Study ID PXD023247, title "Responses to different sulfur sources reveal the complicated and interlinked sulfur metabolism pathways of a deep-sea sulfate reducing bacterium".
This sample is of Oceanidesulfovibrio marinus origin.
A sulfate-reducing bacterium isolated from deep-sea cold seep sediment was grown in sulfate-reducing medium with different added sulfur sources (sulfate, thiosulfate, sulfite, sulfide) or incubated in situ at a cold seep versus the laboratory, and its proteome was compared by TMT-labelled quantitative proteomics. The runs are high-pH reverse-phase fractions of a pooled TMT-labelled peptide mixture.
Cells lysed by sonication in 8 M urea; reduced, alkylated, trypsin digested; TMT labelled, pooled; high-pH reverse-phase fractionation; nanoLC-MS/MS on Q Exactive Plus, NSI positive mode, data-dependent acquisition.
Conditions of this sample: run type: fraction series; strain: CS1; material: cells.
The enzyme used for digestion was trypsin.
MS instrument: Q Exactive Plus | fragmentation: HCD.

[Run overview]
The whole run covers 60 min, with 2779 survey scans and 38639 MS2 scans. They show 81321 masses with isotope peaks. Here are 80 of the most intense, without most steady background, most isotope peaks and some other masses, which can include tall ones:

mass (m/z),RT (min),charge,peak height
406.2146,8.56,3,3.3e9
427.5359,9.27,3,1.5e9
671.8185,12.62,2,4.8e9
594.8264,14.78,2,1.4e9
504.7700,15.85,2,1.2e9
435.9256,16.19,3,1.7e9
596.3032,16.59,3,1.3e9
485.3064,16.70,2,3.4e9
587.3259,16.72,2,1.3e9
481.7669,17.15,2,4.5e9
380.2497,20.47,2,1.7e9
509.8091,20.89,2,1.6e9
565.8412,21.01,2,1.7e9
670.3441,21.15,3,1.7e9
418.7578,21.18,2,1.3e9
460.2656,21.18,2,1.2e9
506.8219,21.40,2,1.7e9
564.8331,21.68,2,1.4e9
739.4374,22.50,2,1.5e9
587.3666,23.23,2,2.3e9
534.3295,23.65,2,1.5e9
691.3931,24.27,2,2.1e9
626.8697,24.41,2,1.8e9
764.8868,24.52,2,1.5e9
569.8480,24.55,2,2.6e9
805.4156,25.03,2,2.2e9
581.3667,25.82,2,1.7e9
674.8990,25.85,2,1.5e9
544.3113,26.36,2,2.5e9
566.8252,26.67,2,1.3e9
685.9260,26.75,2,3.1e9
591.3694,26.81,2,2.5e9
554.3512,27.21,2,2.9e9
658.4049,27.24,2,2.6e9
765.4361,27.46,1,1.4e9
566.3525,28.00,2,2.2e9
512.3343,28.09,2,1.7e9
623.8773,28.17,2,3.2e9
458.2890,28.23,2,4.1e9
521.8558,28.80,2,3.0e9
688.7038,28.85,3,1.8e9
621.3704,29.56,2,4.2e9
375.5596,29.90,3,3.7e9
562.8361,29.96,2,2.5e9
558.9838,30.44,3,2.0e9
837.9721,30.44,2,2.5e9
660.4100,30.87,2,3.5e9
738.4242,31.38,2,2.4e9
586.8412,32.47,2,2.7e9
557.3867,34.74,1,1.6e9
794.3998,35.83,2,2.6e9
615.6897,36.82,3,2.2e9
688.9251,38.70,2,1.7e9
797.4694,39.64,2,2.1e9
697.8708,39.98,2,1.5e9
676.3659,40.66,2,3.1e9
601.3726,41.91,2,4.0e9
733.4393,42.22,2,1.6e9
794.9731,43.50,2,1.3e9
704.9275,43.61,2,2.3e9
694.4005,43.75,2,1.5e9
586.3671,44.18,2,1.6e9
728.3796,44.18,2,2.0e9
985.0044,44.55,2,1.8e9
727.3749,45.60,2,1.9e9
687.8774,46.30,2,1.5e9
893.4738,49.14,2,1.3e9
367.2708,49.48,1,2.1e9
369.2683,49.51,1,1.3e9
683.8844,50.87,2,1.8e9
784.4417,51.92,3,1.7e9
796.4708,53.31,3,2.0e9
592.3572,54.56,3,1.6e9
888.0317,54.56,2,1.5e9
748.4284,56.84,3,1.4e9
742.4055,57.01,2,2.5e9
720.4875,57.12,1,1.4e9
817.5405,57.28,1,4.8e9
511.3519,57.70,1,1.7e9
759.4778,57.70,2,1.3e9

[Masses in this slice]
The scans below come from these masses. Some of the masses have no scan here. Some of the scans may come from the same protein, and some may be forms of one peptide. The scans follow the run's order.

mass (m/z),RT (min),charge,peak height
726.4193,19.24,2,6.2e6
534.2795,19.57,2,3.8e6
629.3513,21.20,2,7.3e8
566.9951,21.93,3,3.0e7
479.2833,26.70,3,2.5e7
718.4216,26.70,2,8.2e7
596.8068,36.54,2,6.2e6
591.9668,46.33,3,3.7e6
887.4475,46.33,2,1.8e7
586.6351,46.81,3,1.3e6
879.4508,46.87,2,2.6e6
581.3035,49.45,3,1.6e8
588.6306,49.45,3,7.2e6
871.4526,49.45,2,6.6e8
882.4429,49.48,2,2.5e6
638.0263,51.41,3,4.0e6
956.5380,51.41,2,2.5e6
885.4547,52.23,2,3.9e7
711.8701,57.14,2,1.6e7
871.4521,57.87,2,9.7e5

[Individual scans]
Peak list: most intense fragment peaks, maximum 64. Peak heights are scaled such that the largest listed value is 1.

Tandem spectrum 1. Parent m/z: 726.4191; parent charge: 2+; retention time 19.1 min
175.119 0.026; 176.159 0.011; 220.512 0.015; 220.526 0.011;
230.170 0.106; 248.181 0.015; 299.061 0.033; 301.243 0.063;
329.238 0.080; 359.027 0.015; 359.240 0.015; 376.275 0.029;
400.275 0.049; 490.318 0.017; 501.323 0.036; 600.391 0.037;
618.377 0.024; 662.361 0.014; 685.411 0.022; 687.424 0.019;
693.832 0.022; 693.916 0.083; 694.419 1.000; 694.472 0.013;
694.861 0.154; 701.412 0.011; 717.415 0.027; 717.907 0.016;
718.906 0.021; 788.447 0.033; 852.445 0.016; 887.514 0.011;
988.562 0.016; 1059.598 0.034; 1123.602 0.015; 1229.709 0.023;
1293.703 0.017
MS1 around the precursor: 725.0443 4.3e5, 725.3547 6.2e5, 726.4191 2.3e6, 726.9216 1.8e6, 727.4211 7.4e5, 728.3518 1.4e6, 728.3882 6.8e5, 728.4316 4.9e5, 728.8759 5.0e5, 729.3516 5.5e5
First choice: (tmt)-VATVSM(ox)GANK(tmt)
Certainty: high
From: Pyruvate:ferredoxin oxidoreductase (nifJ, A0ABX6NC80)
What each peak is:
| m/z | ion |
|---|---|
| 230.170 | cleaved tag |
| 301.243 | a1 |
| 329.238 | b1 |
| 376.275 | y1 |
| 400.275 | b2 |
| 490.318 | y2 |
| 501.323 | b3 |
| 600.391 | b4 |
| 618.377 | y4 |
| 687.424 | b5 |
| 694.419 | prec-CH4SO++ |
| 701.412 | y5-CH4SO |
| 717.415 | prec-H2O++ |
| 717.907 | prec-NH3++ |
| 788.447 | y6-CH4SO |
| 852.445 | y6 |
| 887.514 | y7-CH4SO |
| 988.562 | y8-CH4SO |
| 1059.598 | y9-CH4SO |
| 1123.602 | y9 |

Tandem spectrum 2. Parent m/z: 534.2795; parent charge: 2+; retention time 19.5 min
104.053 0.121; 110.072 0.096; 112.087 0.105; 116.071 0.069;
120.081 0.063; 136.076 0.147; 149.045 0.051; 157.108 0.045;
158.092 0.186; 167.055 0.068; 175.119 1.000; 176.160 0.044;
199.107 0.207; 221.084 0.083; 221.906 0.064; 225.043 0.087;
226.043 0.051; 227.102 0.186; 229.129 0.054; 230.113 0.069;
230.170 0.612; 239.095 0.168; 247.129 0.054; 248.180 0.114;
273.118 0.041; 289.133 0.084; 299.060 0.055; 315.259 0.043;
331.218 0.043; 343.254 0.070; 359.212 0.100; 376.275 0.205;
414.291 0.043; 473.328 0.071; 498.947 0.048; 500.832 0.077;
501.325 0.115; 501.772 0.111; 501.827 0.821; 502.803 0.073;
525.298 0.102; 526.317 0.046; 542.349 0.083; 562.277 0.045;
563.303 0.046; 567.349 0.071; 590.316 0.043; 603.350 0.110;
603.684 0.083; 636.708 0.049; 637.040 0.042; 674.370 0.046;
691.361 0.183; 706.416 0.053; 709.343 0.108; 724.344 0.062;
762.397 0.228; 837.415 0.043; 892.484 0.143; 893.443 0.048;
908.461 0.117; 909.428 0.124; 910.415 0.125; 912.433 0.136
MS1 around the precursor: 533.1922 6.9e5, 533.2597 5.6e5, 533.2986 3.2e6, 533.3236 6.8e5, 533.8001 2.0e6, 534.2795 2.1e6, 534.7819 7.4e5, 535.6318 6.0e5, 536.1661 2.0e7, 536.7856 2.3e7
First choice: (tmt)-EFGQAMR
Certainty: high
From: MarR family transcriptional regulator (E8L03_19165, A0ABX6NMI5)
What each peak is:
| m/z | ion |
|---|---|
| 104.053 | M immonium |
| 112.087 | R-NH3 immonium |
| 120.081 | F immonium |
| 157.108 | y1-H2O |
| 158.092 | y1-NH3 |
| 175.119 | y1 |
| 230.170 | cleaved tag |
| 289.133 | y2-NH3 |
| 331.218 | a1 |
| 359.212 | b1 |
| 562.277 | y5 |
| 563.303 | b3 |
| 691.361 | b4 |
| 709.343 | y6 |
| 762.397 | b5 |
| 893.443 | b6 |

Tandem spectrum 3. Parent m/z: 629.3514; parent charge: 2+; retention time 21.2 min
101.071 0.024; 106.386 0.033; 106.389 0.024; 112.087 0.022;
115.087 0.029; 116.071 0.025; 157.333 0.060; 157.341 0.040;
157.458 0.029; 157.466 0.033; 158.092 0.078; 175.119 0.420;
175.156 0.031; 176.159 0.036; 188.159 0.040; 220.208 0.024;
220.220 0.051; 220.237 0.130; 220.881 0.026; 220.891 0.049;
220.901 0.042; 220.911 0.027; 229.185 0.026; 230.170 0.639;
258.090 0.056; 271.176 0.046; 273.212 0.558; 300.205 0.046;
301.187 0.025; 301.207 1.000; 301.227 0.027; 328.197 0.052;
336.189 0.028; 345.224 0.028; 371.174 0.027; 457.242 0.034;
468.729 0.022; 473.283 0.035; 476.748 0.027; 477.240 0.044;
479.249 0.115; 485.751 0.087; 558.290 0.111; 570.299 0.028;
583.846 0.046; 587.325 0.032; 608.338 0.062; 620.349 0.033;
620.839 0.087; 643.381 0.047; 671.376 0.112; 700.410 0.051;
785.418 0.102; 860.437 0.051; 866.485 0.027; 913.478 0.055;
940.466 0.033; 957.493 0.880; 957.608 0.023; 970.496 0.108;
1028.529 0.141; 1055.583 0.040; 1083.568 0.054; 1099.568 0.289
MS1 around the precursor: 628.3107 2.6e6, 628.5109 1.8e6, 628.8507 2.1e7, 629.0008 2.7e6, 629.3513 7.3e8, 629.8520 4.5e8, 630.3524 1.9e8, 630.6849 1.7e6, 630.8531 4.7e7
First choice: (tmt)-APC(cam)INQGIR
Certainty: high
From: Pyruvate:ferredoxin oxidoreductase (nifJ, A0ABX6NC80)
What each peak is:
| m/z | ion |
|---|---|
| 101.071 | Q immonium |
| 112.087 | R-NH3 immonium |
| 158.092 | y1-NH3 |
| 175.119 | y1 |
| 230.170 | cleaved tag |
| 258.090 | int(PC(cam)) |
| 271.176 | y2-NH3 |
| 273.212 | a1 |
| 301.207 | b1 |
| 328.197 | y3-NH3 |
| 345.224 | y3 |
| 371.174 | int(PC(cam)I) |
| 473.283 | y4 |
| 479.249 | y8++ |
| 558.290 | b3 |
| 570.299 | y5-NH3 |
| 587.325 | y5 |
| 620.349 | prec-H2O++ |
| 620.839 | prec-NH3++ |
| 643.381 | a4 |
| 671.376 | b4 |
| 700.410 | y6 |
| 785.418 | b5 |
| 860.437 | y7 |
| 913.478 | b6 |
| 940.466 | y8-NH3 |
| 957.493 | y8 |
| 970.496 | b7 |

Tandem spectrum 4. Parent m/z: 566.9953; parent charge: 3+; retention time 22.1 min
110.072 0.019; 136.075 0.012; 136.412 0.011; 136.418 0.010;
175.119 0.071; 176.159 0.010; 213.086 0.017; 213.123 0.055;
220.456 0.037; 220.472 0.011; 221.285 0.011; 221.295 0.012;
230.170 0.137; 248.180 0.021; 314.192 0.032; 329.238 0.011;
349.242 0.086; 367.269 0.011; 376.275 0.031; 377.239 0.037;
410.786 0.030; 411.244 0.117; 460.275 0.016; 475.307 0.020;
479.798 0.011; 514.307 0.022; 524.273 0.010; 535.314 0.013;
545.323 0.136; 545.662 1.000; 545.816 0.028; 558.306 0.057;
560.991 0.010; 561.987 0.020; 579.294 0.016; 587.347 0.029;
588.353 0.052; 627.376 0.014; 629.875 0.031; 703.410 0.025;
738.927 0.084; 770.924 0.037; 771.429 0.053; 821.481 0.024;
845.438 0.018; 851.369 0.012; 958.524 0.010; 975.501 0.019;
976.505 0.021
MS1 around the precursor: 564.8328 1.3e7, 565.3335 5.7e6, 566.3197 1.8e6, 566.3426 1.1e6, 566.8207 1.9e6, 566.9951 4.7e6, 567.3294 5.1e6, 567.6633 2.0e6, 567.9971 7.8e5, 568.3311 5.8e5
First choice: (tmt)-FM(ox)PEESK(tmt)K(tmt)
Certainty: fairly high
From: Pyruvate:ferredoxin oxidoreductase (nifJ, A0ABX6NC80)
What each peak is:
| m/z | ion |
|---|---|
| 230.170 | cleaved tag |
| 349.242 | a1 |
| 367.269 | y2++ |
| 376.275 | y1 |
| 377.239 | b1 |
| 410.786 | y3++ |
| 460.275 | b2-CH4SO |
| 475.307 | y4++ |
| 524.273 | b2 |
| 545.662 | prec-CH4SO+++ |
| 560.991 | prec-H2O+++ |
| 588.353 | y6++ |

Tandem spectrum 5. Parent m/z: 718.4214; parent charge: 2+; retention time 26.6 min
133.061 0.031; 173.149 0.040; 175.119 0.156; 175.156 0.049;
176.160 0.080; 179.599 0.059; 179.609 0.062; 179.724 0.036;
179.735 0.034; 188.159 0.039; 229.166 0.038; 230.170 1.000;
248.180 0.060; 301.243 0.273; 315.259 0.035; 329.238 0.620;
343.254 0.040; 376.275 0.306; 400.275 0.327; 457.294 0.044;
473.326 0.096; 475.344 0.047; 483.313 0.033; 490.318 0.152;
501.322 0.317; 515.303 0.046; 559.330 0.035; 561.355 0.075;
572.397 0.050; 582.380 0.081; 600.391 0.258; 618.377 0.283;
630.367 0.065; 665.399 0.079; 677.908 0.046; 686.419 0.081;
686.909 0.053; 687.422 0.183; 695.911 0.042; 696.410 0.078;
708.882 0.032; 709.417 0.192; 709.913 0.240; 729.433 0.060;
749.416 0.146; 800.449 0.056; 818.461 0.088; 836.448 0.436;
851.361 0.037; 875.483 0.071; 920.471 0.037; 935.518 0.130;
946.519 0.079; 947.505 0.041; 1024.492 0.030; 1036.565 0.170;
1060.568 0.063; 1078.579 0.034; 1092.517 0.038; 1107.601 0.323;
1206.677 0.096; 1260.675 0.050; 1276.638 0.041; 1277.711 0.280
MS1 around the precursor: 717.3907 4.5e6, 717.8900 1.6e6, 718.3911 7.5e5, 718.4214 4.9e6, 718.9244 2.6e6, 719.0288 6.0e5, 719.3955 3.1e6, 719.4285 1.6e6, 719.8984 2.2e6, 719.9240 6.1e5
Relative to scan 1, the neutral mass is about 16.00 Da lighter. The peaks in common include that scan's b1, b2, b3, b4, b5, y1, y2 and y4. Moved by the same mass: scan 1's y6 to 836.448, y9 to 1107.601.
First choice: (tmt)-VATVSMGANK(tmt)
Certainty: high
From: Pyruvate:ferredoxin oxidoreductase (nifJ, A0ABX6NC80)
What each peak is:
| m/z | ion |
|---|---|
| 230.170 | cleaved tag |
| 301.243 | a1 |
| 329.238 | b1 |
| 376.275 | y1 |
| 400.275 | b2 |
| 473.326 | a3 |
| 483.313 | b3-H2O |
| 490.318 | y2 |
| 501.322 | b3 |
| 561.355 | y3 |
| 572.397 | a4 |
| 582.380 | b4-H2O |
| 600.391 | b4 |
| 618.377 | y4 |
| 687.422 | b5 |
| 709.417 | prec-H2O++ |
| 709.913 | prec-NH3++ |
| 749.416 | y5 |
| 800.449 | b6-H2O |
| 818.461 | b6 |
| 836.448 | y6 |
| 875.483 | b7 |
| 935.518 | y7 |
| 946.519 | b8 |
| 1036.565 | y8 |
| 1060.568 | b9 |
| 1107.601 | y9 |

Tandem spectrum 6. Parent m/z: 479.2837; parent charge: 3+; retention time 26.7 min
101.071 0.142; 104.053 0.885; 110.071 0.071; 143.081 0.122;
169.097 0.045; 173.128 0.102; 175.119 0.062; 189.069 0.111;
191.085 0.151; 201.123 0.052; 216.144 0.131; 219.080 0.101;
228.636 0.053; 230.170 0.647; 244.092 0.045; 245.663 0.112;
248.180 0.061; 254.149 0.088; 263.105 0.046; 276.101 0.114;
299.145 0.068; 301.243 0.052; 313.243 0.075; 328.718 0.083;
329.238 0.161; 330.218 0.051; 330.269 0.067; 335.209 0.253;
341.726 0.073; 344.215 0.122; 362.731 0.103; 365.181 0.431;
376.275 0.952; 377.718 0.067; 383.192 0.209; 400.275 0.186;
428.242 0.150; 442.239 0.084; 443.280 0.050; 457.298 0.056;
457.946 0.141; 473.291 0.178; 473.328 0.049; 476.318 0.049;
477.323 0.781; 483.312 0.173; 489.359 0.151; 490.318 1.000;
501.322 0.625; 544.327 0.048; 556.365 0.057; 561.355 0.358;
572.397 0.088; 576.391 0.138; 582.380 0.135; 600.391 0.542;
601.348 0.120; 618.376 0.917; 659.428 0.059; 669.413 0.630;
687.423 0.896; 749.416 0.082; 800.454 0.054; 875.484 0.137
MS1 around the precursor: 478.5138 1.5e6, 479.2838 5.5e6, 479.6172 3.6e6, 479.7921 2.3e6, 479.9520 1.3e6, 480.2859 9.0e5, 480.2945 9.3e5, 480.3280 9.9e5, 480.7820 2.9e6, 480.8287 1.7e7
Same neutral mass as scan 5, in a different charge state and at about the same time. Recurring here: scan 5's b4, b5, b7, y1, y2, y3, y4 and y5.
First choice: (tmt)-VATVSMGANK(tmt)
Certainty: high
From: Pyruvate:ferredoxin oxidoreductase (nifJ, A0ABX6NC80)
What each peak is:
| m/z | ion |
|---|---|
| 104.053 | M immonium |
| 173.128 | int(TV-CO) |
| 189.069 | int(MG) |
| 191.085 | int(SM-CO) |
| 201.123 | int(TV) |
| 219.080 | int(SM) |
| 230.170 | cleaved tag |
| 245.663 | y2++ |
| 276.101 | int(SMG) |
| 301.243 | a1 |
| 329.238 | b1 |
| 376.275 | y1 |
| 400.275 | b2 |
| 473.291 | y2-NH3 |
| 473.328 | a3 |
| 483.312 | b3-H2O |
| 490.318 | y2 |
| 501.322 | b3 |
| 544.327 | y3-NH3 |
| 561.355 | y3 |
| 572.397 | a4 |
| 582.380 | b4-H2O |
| 600.391 | b4 |
| 601.348 | y4-NH3 |
| 618.376 | y4 |
| 659.428 | a5 |
| 669.413 | b5-H2O |
| 687.423 | b5 |
| 749.416 | y5 |
| 800.454 | b6-H2O |
| 875.484 | b7 |

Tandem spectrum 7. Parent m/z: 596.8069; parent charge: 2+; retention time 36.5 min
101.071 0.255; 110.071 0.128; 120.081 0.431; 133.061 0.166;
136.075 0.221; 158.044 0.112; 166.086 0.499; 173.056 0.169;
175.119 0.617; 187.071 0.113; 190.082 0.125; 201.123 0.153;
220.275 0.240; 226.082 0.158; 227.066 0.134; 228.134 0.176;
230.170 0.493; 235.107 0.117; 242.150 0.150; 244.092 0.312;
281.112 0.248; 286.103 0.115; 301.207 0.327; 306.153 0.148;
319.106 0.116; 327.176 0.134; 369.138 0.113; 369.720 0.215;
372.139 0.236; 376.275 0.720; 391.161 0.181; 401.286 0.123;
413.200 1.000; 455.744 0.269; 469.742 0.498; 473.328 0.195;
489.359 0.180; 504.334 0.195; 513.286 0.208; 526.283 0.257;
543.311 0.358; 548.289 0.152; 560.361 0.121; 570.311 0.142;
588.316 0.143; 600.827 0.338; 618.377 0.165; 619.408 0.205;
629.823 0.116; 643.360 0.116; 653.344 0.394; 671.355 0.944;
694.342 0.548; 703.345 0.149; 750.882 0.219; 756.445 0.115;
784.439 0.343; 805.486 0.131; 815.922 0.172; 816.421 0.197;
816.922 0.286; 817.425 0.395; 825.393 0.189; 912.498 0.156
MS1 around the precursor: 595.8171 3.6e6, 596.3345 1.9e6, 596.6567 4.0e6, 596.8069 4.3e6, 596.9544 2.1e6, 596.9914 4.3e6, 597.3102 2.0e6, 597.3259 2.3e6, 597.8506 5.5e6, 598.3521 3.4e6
First choice: (tmt)-APDGTLQDF
Certainty: high
From: Pyruvate:ferredoxin oxidoreductase (nifJ, A0ABX6NC80)
What each peak is:
| m/z | ion |
|---|---|
| 101.071 | Q immonium |
| 120.081 | F immonium |
| 166.086 | y1 |
| 230.170 | cleaved tag |
| 281.112 | y2 |
| 301.207 | b1 |
| 391.161 | y3-H2O |
| 513.286 | b3 |
| 570.311 | b4 |
| 643.360 | a5 |
| 653.344 | b5-H2O |
| 671.355 | b5 |
| 756.445 | a6 |
| 784.439 | b6 |
| 912.498 | b7 |

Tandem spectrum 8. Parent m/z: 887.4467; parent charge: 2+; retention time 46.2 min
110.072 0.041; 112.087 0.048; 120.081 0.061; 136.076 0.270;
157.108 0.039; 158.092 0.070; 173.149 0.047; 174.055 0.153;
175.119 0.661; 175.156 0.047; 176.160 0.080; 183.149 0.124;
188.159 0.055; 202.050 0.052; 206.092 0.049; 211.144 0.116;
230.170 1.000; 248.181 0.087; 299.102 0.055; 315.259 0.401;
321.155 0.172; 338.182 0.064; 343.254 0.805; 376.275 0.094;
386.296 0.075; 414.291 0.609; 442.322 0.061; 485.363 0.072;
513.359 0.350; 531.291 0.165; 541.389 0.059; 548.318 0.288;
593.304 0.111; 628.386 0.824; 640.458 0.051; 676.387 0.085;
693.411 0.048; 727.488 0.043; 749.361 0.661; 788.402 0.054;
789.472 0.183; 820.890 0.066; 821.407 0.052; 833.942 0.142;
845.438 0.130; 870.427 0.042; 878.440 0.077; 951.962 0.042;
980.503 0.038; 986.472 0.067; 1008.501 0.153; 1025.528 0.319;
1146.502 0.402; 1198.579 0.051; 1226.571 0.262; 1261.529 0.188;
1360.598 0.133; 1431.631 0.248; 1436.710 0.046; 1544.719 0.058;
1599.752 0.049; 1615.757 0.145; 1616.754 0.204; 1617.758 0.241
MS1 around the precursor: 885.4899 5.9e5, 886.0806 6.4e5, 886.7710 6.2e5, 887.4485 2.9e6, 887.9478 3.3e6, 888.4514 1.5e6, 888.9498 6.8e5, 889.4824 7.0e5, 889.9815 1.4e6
First choice: (tmt)-LAVDC(cam)GYW(diox)PLYR
Certainty: fairly high
From: Pyruvate:ferredoxin oxidoreductase (nifJ, A0ABX6NC80)
What each peak is:
| m/z | ion |
|---|---|
| 112.087 | R-NH3 immonium |
| 136.076 | Y immonium |
| 157.108 | y1-H2O |
| 158.092 | y1-NH3 |
| 175.119 | y1 |
| 183.149 | int(PL-CO) |
| 211.144 | int(PL) |
| 230.170 | cleaved tag |
| 315.259 | a1 |
| 321.155 | y2-NH3 |
| 338.182 | y2 |
| 343.254 | b1 |
| 386.296 | a2 |
| 414.291 | b2 |
| 485.363 | a3 |
| 513.359 | b3 |
| 531.291 | y4-NH3 |
| 548.318 | y4 |
| 628.386 | b4 |
| 749.361 | y5-NH3 |
| 845.438 | b6 |
| 878.440 | prec-H2O++ |
| 980.503 | a7 |
| 986.472 | y7 |
| 1008.501 | b7 |
| 1146.502 | y8 |
| 1198.579 | a8 |
| 1226.571 | b8 |
| 1261.529 | y9 |
| 1360.598 | y10 |
| 1431.631 | y11 |
| 1436.710 | b10 |

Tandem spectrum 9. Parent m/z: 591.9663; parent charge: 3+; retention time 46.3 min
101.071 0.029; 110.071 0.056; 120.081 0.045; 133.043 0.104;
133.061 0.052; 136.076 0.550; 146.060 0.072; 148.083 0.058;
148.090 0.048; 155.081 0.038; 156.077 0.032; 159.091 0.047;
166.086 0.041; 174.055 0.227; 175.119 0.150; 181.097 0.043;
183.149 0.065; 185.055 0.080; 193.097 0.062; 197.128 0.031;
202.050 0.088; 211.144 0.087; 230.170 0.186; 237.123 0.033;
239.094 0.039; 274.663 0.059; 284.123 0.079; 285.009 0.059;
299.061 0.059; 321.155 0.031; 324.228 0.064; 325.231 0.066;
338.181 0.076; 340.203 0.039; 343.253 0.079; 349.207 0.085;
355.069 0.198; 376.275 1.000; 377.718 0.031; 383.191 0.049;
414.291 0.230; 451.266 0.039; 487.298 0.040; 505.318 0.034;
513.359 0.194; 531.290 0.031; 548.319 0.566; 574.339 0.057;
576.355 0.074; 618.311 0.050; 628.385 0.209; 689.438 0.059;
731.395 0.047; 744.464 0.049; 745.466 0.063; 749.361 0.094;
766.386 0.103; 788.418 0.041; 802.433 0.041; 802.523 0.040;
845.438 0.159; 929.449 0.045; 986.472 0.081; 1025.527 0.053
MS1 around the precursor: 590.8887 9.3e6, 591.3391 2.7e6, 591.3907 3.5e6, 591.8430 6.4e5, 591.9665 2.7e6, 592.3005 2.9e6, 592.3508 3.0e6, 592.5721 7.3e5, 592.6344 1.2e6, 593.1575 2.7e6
The same neutral mass as scan 8, at another charge and at about the same time. Shared peaks include scan 8's b2, b3, b4, b6, y1, y2, y4 and y7.
First choice: (tmt)-LAVDC(cam)GYW(diox)PLYR
Certainty: fairly high
From: Pyruvate:ferredoxin oxidoreductase (nifJ, A0ABX6NC80)
What each peak is:
| m/z | ion |
|---|---|
| 133.043 | C(cam) immonium |
| 136.076 | Y immonium |
| 159.091 | W immonium |
| 175.119 | y1 |
| 183.149 | int(PL-CO) |
| 211.144 | int(PL) |
| 230.170 | cleaved tag |
| 274.663 | y4++ |
| 321.155 | y2-NH3 |
| 338.181 | y2 |
| 343.253 | b1 |
| 414.291 | b2 |
| 451.266 | y3 |
| 513.359 | b3 |
| 531.290 | y4-NH3 |
| 548.319 | y4 |
| 628.385 | b4 |
| 749.361 | y5-NH3 |
| 766.386 | y5 |
| 788.418 | b5 |
| 845.438 | b6 |
| 929.449 | y6 |
| 986.472 | y7 |

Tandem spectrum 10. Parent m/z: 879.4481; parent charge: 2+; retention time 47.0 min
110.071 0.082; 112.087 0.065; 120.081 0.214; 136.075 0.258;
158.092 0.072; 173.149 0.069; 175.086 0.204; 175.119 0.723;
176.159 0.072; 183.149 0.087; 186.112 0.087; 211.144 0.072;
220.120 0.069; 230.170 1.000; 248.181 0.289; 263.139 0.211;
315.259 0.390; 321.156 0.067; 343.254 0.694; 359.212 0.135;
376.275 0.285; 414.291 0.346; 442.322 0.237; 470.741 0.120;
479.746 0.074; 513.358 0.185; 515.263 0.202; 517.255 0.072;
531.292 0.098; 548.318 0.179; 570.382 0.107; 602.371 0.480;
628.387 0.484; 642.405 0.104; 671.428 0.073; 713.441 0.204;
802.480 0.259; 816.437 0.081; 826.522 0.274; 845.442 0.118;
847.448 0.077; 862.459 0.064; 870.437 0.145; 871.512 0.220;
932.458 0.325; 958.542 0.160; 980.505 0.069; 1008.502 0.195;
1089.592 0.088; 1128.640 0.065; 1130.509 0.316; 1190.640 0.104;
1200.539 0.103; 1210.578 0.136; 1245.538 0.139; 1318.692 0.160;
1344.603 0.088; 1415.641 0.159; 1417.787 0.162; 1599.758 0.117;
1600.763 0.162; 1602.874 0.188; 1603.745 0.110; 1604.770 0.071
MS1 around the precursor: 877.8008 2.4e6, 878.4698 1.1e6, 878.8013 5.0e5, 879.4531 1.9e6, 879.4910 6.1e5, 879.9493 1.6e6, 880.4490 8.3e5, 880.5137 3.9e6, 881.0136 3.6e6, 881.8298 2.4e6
Relative to scan 9, the neutral mass is about 16.00 Da lighter. Recurring here: scan 9's b1, b2, b3, b4, b6, y1 and y4.
First choice: (tmt)-LAVDC(cam)GYW(ox)PLYR
Certainty: fairly high
From: Pyruvate:ferredoxin oxidoreductase (nifJ, A0ABX6NC80)
What each peak is:
| m/z | ion |
|---|---|
| 112.087 | R-NH3 immonium |
| 136.075 | Y immonium |
| 158.092 | y1-NH3 |
| 175.119 | y1 |
| 230.170 | cleaved tag |
| 315.259 | a1 |
| 321.156 | y2-NH3 |
| 343.254 | b1 |
| 414.291 | b2 |
| 513.358 | b3 |
| 531.292 | y4-NH3 |
| 548.318 | y4 |
| 628.387 | b4 |
| 845.442 | b6 |
| 870.437 | prec-H2O++ |
| 980.505 | a7 |
| 1008.502 | b7 |
| 1130.509 | y8 |
| 1210.578 | b8 |
| 1245.538 | y9 |
| 1344.603 | y10 |
| 1415.641 | y11 |

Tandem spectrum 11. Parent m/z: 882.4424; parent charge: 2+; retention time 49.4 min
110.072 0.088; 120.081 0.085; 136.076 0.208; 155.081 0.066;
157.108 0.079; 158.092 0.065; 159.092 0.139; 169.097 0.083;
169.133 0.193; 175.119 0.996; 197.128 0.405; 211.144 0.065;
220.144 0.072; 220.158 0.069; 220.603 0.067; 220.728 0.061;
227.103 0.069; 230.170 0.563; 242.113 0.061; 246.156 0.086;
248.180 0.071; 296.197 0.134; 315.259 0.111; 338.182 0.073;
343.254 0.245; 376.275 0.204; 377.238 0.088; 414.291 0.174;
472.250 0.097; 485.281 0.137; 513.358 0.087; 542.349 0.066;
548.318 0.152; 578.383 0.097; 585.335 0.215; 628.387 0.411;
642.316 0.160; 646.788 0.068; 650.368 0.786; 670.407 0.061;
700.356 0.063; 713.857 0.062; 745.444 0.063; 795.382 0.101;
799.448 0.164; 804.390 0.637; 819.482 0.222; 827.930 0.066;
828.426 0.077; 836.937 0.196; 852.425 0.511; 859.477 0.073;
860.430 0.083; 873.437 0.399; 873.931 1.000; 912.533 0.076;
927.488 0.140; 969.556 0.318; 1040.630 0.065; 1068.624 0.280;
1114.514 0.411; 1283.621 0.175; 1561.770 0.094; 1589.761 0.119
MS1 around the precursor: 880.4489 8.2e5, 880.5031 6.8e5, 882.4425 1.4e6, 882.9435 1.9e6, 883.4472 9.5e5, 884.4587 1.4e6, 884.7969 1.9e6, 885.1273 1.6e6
Against scan 10, the neutral mass is about 5.99 Da heavier. Shared peaks include scan 10's b1, b2, b3, y1 and y4.
First choice: (tmt)-LAVDC(cam)GYWPLYR with a sodium ion in place of a proton (+21.982 Da) (unlocalised)
Certainty: fairly high
From: Pyruvate:ferredoxin oxidoreductase (nifJ, A0ABX6NC80)
What each peak is:
| m/z | ion |
|---|---|
| 136.076 | Y immonium |
| 157.108 | y1-H2O |
| 158.092 | y1-NH3 |
| 159.092 | W immonium |
| 175.119 | y1 |
| 211.144 | int(PL) |
| 230.170 | cleaved tag |
| 315.259 | a1 |
| 338.182 | y2 |
| 343.254 | b1 |
| 414.291 | b2 |
| 513.358 | b3 |
| 548.318 | y4 |
| 650.368 | b4 |
| 873.437 | prec-H2O++ |
| 873.931 | prec-NH3++ |
| 1114.514 | y8 |
| 1561.770 | a11 |
| 1589.761 | b11 |

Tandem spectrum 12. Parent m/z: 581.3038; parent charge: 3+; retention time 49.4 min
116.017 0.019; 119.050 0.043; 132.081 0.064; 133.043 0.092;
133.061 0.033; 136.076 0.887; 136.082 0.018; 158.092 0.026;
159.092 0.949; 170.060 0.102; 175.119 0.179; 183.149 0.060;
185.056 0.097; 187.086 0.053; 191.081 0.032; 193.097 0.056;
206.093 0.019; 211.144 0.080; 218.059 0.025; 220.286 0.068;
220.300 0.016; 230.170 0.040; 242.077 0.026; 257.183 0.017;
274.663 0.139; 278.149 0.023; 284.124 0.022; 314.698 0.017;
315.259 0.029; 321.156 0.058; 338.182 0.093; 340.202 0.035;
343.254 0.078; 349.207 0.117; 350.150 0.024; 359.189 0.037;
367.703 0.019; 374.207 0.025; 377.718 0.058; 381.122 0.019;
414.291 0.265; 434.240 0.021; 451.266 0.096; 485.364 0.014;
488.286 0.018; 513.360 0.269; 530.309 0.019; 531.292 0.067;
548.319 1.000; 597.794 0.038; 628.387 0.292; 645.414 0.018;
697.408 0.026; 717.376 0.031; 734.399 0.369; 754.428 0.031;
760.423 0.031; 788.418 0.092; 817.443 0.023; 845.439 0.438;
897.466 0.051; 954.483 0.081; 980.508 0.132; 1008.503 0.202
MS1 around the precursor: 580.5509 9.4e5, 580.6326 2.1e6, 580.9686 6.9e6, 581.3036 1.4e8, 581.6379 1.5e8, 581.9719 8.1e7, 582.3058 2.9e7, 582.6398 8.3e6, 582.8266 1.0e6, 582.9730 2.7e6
Against scan 10, this peptide measures about 15.99 Da lighter. Shared peaks include that scan's b1, b2, b3, b4, b6, b7, y1 and y4.
First choice: (tmt)-LAVDC(cam)GYWPLYR
Certainty: high
From: Pyruvate:ferredoxin oxidoreductase (nifJ, A0ABX6NC80)
What each peak is:
| m/z | ion |
|---|---|
| 133.043 | C(cam) immonium |
| 136.076 | Y immonium |
| 158.092 | y1-NH3 |
| 159.092 | W immonium |
| 175.119 | y1 |
| 183.149 | int(PL-CO) |
| 211.144 | int(PL) |
| 218.059 | int(C(cam)G) |
| 230.170 | cleaved tag |
| 274.663 | y4++ |
| 315.259 | a1 |
| 321.156 | y2-NH3 |
| 338.182 | y2 |
| 343.254 | b1 |
| 350.150 | int(YW) |
| 359.189 | y5-NH3++ |
| 367.703 | y5++ |
| 374.207 | int(PLY) |
| 381.122 | int(C(cam)GY) |
| 414.291 | b2 |
| 434.240 | y3-NH3 |
| 451.266 | y3 |
| 485.364 | a3 |
| 513.360 | b3 |
| 530.309 | y4-H2O |
| 531.292 | y4-NH3 |
| 548.319 | y4 |
| 628.387 | b4 |
| 717.376 | y5-NH3 |
| 734.399 | y5 |
| 760.423 | a5 |
| 788.418 | b5 |
| 817.443 | a6 |
| 845.439 | b6 |
| 897.466 | y6 |
| 954.483 | y7 |
| 980.508 | a7 |
| 1008.503 | b7 |

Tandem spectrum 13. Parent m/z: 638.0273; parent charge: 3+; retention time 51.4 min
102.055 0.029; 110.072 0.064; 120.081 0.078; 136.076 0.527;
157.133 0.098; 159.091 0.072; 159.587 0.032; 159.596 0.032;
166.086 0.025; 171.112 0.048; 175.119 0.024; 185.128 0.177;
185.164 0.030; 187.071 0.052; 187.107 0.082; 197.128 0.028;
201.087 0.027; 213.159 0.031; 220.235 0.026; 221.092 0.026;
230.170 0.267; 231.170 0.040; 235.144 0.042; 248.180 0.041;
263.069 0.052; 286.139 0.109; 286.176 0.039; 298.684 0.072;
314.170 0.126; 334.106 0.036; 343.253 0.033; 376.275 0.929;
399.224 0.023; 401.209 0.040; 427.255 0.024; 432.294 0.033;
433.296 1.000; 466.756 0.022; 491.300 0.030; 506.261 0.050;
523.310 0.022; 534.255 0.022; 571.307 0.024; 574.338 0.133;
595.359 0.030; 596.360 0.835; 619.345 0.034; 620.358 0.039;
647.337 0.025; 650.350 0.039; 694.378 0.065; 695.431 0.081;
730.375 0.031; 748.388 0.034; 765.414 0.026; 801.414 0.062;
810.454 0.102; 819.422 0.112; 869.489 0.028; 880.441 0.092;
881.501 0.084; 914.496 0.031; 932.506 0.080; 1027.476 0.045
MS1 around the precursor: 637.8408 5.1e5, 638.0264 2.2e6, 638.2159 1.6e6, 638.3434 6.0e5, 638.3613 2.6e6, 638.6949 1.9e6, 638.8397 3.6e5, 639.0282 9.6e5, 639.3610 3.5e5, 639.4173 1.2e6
First choice: LAELGYTALVADVYGK(tmt)
Certainty: high
From: Dienelactone hydrolase family protein (E8L03_00485, A0ABX6NKI5)
What each peak is:
| m/z | ion |
|---|---|
| 102.055 | E immonium |
| 136.076 | Y immonium |
| 157.133 | a2 |
| 171.112 | int(LG) |
| 185.128 | b2 |
| 185.164 | int(LV-CO) |
| 187.071 | int(AD) |
| 201.087 | int(AE) |
| 213.159 | int(LV) |
| 221.092 | int(GY) |
| 230.170 | cleaved tag |
| 286.139 | int(VAD) |
| 286.176 | a3 |
| 298.684 | y3++ |
| 314.170 | b3 |
| 376.275 | y1 |
| 399.224 | int(LVAD) |
| 427.255 | b4 |
| 433.296 | y2 |
| 596.360 | y3 |
| 619.345 | a6 |
| 647.337 | b6 |
| 695.431 | y4 |
| 730.375 | b7-H2O |
| 748.388 | b7 |
| 801.414 | b8-H2O |
| 810.454 | y5 |
| 819.422 | b8 |
| 914.496 | b9-H2O |
| 932.506 | b9 |

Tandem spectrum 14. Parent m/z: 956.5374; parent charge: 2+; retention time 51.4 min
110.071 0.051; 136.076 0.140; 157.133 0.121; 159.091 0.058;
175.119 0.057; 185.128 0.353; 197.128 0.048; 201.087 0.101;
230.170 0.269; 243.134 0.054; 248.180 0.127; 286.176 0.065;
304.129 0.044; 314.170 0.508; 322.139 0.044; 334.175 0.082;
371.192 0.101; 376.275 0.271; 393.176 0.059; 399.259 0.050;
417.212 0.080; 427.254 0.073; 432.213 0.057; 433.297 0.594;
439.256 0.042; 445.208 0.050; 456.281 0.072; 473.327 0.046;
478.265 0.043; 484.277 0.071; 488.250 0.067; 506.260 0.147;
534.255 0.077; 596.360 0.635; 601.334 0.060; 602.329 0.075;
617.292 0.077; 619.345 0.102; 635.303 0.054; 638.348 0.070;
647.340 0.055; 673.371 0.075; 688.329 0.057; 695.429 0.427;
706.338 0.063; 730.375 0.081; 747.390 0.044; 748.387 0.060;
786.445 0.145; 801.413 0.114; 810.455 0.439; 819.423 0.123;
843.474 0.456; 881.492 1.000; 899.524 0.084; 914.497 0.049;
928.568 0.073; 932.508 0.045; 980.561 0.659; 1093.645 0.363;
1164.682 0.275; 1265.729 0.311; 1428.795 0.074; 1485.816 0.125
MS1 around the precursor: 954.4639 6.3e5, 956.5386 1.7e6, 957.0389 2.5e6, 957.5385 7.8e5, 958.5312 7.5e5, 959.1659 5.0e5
Same neutral mass as scan 13, at another charge and at about the same time. Shared peaks include scan 13's b7, b8, b9, y1, y2, y3, y4 and y5.
First choice: LAELGYTALVADVYGK(tmt)
Certainty: high
From: Dienelactone hydrolase family protein (E8L03_00485, A0ABX6NKI5)
What each peak is:
| m/z | ion |
|---|---|
| 136.076 | Y immonium |
| 157.133 | a2 |
| 185.128 | b2 |
| 201.087 | int(AE) |
| 230.170 | cleaved tag |
| 243.134 | int(EL) |
| 286.176 | a3 |
| 304.129 | int(GYT-H2O) |
| 314.170 | b3 |
| 322.139 | int(GYT) |
| 334.175 | int(LGY) |
| 371.192 | int(AELG) |
| 376.275 | y1 |
| 393.176 | int(GYTA) |
| 399.259 | a4 |
| 427.254 | b4 |
| 433.297 | y2 |
| 456.281 | a5 |
| 484.277 | b5 |
| 596.360 | y3 |
| 619.345 | a6 |
| 647.340 | b6 |
| 695.429 | y4 |
| 730.375 | b7-H2O |
| 748.387 | b7 |
| 801.413 | b8-H2O |
| 810.455 | y5 |
| 819.423 | b8 |
| 881.492 | y6 |
| 914.497 | b9-H2O |
| 932.508 | b9 |
| 980.561 | y7 |
| 1093.645 | y8 |
| 1164.682 | y9 |
| 1265.729 | y10 |
| 1428.795 | y11 |
| 1485.816 | y12 |

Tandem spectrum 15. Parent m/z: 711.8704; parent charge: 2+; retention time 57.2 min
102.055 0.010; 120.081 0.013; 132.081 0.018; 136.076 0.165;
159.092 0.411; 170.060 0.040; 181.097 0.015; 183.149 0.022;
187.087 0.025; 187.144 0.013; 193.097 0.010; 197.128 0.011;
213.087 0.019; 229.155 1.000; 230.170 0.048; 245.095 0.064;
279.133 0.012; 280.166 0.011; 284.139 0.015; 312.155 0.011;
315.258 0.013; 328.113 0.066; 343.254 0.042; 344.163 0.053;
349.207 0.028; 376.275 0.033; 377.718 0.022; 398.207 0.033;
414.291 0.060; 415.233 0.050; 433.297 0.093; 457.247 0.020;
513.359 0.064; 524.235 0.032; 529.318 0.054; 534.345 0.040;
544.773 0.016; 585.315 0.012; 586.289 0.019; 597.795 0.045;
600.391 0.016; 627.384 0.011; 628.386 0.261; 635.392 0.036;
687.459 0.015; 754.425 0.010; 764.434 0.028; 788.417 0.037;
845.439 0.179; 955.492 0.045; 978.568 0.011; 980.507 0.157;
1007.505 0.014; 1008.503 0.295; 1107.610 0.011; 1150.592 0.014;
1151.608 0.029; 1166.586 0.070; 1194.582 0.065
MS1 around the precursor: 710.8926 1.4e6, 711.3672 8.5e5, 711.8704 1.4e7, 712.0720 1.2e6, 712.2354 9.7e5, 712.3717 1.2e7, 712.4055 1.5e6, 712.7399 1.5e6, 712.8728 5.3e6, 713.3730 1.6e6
Against scan 12, the neutral mass is about 319.16 Da lighter. Shared peaks include scan 12's b1, b2, b3, b4, b5, b6 and b7. Moved by the same mass: scan 12's y4 to 229.155 (y2 here), y5 to 415.233 (y3 here).
First choice: (tmt)-LAVDC(cam)GYWPL
Certainty: high
From: Pyruvate:ferredoxin oxidoreductase (nifJ, A0ABX6NC80)
What each peak is:
| m/z | ion |
|---|---|
| 136.076 | Y immonium |
| 159.092 | W immonium |
| 229.155 | y2 |
| 230.170 | cleaved tag |
| 284.139 | int(WP) |
| 315.258 | a1 |
| 343.254 | b1 |
| 414.291 | b2 |
| 415.233 | y3 |
| 513.359 | b3 |
| 600.391 | a4 |
| 628.386 | b4 |
| 788.417 | b5 |
| 845.439 | b6 |
| 980.507 | a7 |
| 1008.503 | b7 |
| 1166.586 | a8 |
| 1194.582 | b8 |

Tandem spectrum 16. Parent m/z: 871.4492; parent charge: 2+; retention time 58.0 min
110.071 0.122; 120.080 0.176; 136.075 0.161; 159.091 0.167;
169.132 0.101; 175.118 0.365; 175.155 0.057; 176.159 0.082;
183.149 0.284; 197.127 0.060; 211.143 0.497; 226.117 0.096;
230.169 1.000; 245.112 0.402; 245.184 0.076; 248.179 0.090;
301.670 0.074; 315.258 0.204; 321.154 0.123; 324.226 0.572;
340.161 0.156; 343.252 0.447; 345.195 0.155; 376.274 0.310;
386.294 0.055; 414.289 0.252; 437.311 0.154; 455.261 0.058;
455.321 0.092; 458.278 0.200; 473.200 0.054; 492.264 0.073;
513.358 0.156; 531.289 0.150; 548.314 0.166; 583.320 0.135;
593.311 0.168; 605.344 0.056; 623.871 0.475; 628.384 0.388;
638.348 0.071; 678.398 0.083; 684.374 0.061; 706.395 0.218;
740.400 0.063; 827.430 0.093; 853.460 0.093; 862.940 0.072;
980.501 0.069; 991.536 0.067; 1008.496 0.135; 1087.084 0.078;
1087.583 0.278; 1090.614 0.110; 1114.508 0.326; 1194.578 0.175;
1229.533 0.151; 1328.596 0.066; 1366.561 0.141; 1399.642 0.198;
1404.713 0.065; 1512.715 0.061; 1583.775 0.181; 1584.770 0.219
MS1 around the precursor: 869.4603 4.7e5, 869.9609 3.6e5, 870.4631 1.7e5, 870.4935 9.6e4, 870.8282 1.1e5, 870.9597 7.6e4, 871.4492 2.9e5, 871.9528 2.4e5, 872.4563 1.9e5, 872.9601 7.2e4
Same neutral mass as scan 12, at another charge, but 9 min later. Recurring here: scan 12's b1, b2, b3, b4, b7, y1 and y4.
First choice: (tmt)-LAVDC(cam)GYWPLYR
Certainty: high
From: Pyruvate:ferredoxin oxidoreductase (nifJ, A0ABX6NC80)
What each peak is:
| m/z | ion |
|---|---|
| 136.075 | Y immonium |
| 159.091 | W immonium |
| 175.118 | y1 |
| 230.169 | cleaved tag |
| 315.258 | a1 |
| 321.154 | y2-NH3 |
| 343.252 | b1 |
| 386.294 | a2 |
| 414.289 | b2 |
| 513.358 | b3 |
| 531.289 | y4-NH3 |
| 548.314 | y4 |
| 628.384 | b4 |
| 827.430 | b6-H2O |
| 862.940 | prec-NH3++ |
| 980.501 | a7 |
| 1008.496 | b7 |
| 1114.508 | y8 |
| 1194.578 | b8 |
| 1229.533 | y9 |
| 1328.596 | y10 |
| 1399.642 | y11 |
| 1404.713 | b10 |

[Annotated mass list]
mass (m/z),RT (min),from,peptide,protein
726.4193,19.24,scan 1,(tmt)-VATVSM(ox)GANK(tmt),nifJ
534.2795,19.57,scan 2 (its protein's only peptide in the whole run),(tmt)-EFGQAMR,MarR family transcriptional regulator (A0ABX6NMI5) (rests on one peptide)
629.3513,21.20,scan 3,(tmt)-APC(cam)INQGIR,nifJ
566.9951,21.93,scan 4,(tmt)-FM(ox)PEESK(tmt)K(tmt),nifJ
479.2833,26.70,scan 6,(tmt)-VATVSMGANK(tmt),nifJ
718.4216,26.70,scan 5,(tmt)-VATVSMGANK(tmt),nifJ
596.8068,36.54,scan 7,(tmt)-APDGTLQDF,nifJ
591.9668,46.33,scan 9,(tmt)-LAVDC(cam)GYW(diox)PLYR,nifJ
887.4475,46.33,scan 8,(tmt)-LAVDC(cam)GYW(diox)PLYR,nifJ
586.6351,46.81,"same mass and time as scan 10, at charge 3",(tmt)-LAVDC(cam)GYW(ox)PLYR,nifJ
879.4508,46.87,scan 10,(tmt)-LAVDC(cam)GYW(ox)PLYR,nifJ
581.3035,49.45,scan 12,(tmt)-LAVDC(cam)GYWPLYR,nifJ
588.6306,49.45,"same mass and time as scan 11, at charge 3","(tmt)-LAVDC(cam)GYWPLYR and a sodium ion in place of a proton (+21.982 Da), position not fixed by the fragments",nifJ
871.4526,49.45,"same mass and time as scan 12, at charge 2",(tmt)-LAVDC(cam)GYWPLYR,nifJ
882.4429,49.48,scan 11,(tmt)-LAVDC(cam)GYWPLYR with a sodium ion in place of a proton (+21.982 Da); the site is not settled,nifJ
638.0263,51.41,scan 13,LAELGYTALVADVYGK(tmt),Dienelactone hydrolase family protein (A0ABX6NKI5)
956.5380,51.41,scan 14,LAELGYTALVADVYGK(tmt),Dienelactone hydrolase family protein (A0ABX6NKI5)
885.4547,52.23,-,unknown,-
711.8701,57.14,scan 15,(tmt)-LAVDC(cam)GYWPL,nifJ
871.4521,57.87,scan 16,(tmt)-LAVDC(cam)GYWPLYR,nifJ

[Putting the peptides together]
- Scans 1, 3, 4, 5, 6, 7, 8, 9, 10, 11, 12, 15 and 16: 6 peptides of Pyruvate:ferredoxin oxidoreductase (nifJ, A0ABX6NC80). These scans cover residues 1041-1050, 1073-1081, 1093-1104, 1123-1131 and 1144-1151 of its 1219 residues.